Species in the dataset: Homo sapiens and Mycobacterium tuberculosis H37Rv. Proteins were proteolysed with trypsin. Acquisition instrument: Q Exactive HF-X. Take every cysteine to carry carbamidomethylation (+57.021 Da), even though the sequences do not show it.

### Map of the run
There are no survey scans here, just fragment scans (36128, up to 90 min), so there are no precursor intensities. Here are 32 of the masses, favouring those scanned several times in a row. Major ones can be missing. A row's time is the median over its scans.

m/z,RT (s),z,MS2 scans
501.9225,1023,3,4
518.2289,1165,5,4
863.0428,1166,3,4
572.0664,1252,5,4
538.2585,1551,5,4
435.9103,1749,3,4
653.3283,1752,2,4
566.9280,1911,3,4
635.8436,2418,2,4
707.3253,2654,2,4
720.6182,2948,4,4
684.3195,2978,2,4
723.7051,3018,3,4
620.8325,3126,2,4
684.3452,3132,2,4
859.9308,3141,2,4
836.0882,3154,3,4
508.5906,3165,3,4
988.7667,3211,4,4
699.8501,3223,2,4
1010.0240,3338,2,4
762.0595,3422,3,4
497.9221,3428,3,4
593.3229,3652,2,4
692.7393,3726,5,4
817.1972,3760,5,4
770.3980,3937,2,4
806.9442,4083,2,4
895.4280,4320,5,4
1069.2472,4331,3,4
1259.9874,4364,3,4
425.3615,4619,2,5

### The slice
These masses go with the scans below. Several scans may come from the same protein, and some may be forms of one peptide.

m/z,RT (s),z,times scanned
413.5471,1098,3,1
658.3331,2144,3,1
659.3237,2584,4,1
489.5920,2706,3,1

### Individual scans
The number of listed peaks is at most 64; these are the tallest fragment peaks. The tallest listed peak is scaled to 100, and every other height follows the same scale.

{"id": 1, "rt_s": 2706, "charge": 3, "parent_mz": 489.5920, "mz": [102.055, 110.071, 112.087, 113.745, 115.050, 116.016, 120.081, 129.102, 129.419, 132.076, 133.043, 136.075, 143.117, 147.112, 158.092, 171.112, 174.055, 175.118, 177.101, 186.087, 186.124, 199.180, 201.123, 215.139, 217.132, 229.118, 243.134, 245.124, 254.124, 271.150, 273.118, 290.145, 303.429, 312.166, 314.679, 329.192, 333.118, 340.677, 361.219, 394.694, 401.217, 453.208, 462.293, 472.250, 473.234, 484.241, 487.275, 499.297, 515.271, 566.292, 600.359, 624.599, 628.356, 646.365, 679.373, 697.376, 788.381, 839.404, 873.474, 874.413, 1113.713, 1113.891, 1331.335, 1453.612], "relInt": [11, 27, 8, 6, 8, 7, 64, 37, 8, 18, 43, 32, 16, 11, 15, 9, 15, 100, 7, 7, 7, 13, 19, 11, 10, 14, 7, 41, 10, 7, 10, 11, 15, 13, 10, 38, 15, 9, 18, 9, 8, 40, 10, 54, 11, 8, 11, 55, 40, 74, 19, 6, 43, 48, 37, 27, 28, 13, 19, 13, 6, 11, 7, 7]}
ID: NRPFLCILYDR (high, 99%)
What each peak is: {"imm(R-NH3)": 112.087, "imm(F)": 120.081, "imm(C(cam))": 133.043, "imm(Y)": 136.075, "y1-NH3": 158.092, "y1": 175.118, "b2-NH3": 254.124, "b2": 271.150, "y2-NH3": 273.118, "y2": 290.145, "b5(2+)": 314.679, "b6(2+)": 394.694, "y3": 453.208, "a4": 487.275, "b4": 515.271, "y4": 566.292, "a5": 600.359, "b5": 628.356, "y5": 679.373, "b6": 788.381, "y6": 839.404}

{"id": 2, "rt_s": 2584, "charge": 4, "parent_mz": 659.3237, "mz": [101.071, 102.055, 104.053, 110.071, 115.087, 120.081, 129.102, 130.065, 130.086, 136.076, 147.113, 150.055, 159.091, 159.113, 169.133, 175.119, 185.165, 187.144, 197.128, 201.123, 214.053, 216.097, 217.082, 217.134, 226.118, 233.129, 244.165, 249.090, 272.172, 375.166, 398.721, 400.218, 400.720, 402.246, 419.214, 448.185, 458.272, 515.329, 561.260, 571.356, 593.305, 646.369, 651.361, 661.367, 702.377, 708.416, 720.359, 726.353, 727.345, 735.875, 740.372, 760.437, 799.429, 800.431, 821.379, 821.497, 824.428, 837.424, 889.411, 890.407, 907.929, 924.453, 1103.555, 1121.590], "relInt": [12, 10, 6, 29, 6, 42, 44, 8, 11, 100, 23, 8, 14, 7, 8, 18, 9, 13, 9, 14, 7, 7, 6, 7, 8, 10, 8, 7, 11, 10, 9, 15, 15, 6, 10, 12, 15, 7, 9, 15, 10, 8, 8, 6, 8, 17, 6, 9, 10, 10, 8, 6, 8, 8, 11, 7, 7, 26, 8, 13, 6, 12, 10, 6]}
ID: TM(ox)QALPYNTQGNSNNYLHLSVPR (high, 99%)
What each peak is: {"imm(Q)": 101.071, "imm(M)": 104.053, "imm(H)": 110.071, "imm(Y)": 136.076, "y1": 175.119, "b2": 249.090, "y2": 272.172, "int PYN": 375.166, "y7-H2O(2+)": 402.246, "b4": 448.185, "y4": 458.272, "y5": 571.356, "y6": 708.416, "y13(2+)": 735.875, "b7": 821.379, "y7": 821.497}

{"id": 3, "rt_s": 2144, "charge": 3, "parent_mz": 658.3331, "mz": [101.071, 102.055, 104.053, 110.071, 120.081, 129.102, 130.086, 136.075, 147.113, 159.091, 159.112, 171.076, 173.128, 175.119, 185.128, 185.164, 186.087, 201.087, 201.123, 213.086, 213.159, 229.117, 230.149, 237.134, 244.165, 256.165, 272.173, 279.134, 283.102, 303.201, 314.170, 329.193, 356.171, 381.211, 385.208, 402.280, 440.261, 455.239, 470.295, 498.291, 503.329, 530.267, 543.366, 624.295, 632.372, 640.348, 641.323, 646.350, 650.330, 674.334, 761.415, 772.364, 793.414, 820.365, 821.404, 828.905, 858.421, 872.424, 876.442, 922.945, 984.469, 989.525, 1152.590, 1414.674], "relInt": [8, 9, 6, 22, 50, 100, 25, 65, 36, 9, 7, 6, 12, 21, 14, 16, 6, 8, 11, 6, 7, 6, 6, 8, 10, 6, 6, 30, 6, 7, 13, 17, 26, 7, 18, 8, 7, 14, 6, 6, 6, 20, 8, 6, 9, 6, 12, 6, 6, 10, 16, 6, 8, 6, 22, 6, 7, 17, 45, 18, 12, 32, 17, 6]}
ID: KTSLEDFYLDEERTVK (high, 99%)
What each peak is: {"imm(E)": 102.055, "imm(F)": 120.081, "y1-H2O": 129.102, "y1-NH3": 130.086, "imm(Y)": 136.075, "y1": 147.113, "int SL-CO": 173.128, "int SL": 201.123, "int LD": 229.117, "b2": 230.149, "y6(2+)": 381.211, "y4": 503.329, "y5": 632.372, "y10-H2O(2+)": 641.323, "y10(2+)": 650.330, "b6": 674.334, "y6": 761.415, "y12(2+)": 772.364, "b7": 821.404, "y13(2+)": 828.905, "y7-H2O": 858.421, "y14(2+)": 872.424, "y7": 876.442, "y15(2+)": 922.945, "b8": 984.469, "y8": 989.525, "y9": 1152.590, "y11": 1414.674}

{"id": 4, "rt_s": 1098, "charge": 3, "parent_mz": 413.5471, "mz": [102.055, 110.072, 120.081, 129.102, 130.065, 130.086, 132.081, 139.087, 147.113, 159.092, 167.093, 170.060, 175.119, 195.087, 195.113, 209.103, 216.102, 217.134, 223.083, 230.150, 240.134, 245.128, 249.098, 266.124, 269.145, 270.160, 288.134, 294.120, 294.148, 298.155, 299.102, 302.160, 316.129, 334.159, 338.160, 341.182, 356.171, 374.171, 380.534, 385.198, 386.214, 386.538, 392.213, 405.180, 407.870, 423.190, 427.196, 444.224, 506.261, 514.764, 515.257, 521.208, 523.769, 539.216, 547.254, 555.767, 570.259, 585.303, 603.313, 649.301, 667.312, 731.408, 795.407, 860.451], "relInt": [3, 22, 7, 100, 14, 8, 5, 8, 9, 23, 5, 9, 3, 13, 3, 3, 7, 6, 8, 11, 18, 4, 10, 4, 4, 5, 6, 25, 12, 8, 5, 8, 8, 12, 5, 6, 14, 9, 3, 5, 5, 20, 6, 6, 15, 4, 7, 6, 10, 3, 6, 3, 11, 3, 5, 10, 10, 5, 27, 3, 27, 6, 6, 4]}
ID: KWEKPFEM(ox)K (high, 99%)
What each peak is: {"imm(E)": 102.055, "imm(F)": 120.081, "y1-H2O": 129.102, "y1-NH3": 130.086, "y1": 147.113, "imm(W)": 159.092, "y2-CH4SO": 230.150, "y2": 294.148, "b2-NH3": 298.155, "y5-CH4SO(2+)": 302.160, "y5(2+)": 334.159, "int PFE": 374.171, "precursor-CH4SO(3+)": 392.213, "y3-H2O": 405.180, "precursor-NH3(3+)": 407.870, "y3": 423.190, "b3-NH3": 427.196, "b3": 444.224, "y4-CH4SO": 506.261, "int PFEM(ox)": 521.208, "y8-CH4SO(2+)": 523.769, "y8-NH3(2+)": 547.254, "y8(2+)": 555.767, "y4": 570.259, "y5-CH4SO": 603.313, "y5-H2O": 649.301, "y5": 667.312, "y6-CH4SO": 731.408, "y6": 795.407, "y7-CH4SO": 860.451}

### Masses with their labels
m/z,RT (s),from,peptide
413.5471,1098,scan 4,KWEKPFEM(ox)K
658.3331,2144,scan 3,KTSLEDFYLDEERTVK
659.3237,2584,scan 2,TM(ox)QALPYNTQGNSNNYLHLSVPR
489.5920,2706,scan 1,NRPFLCILYDR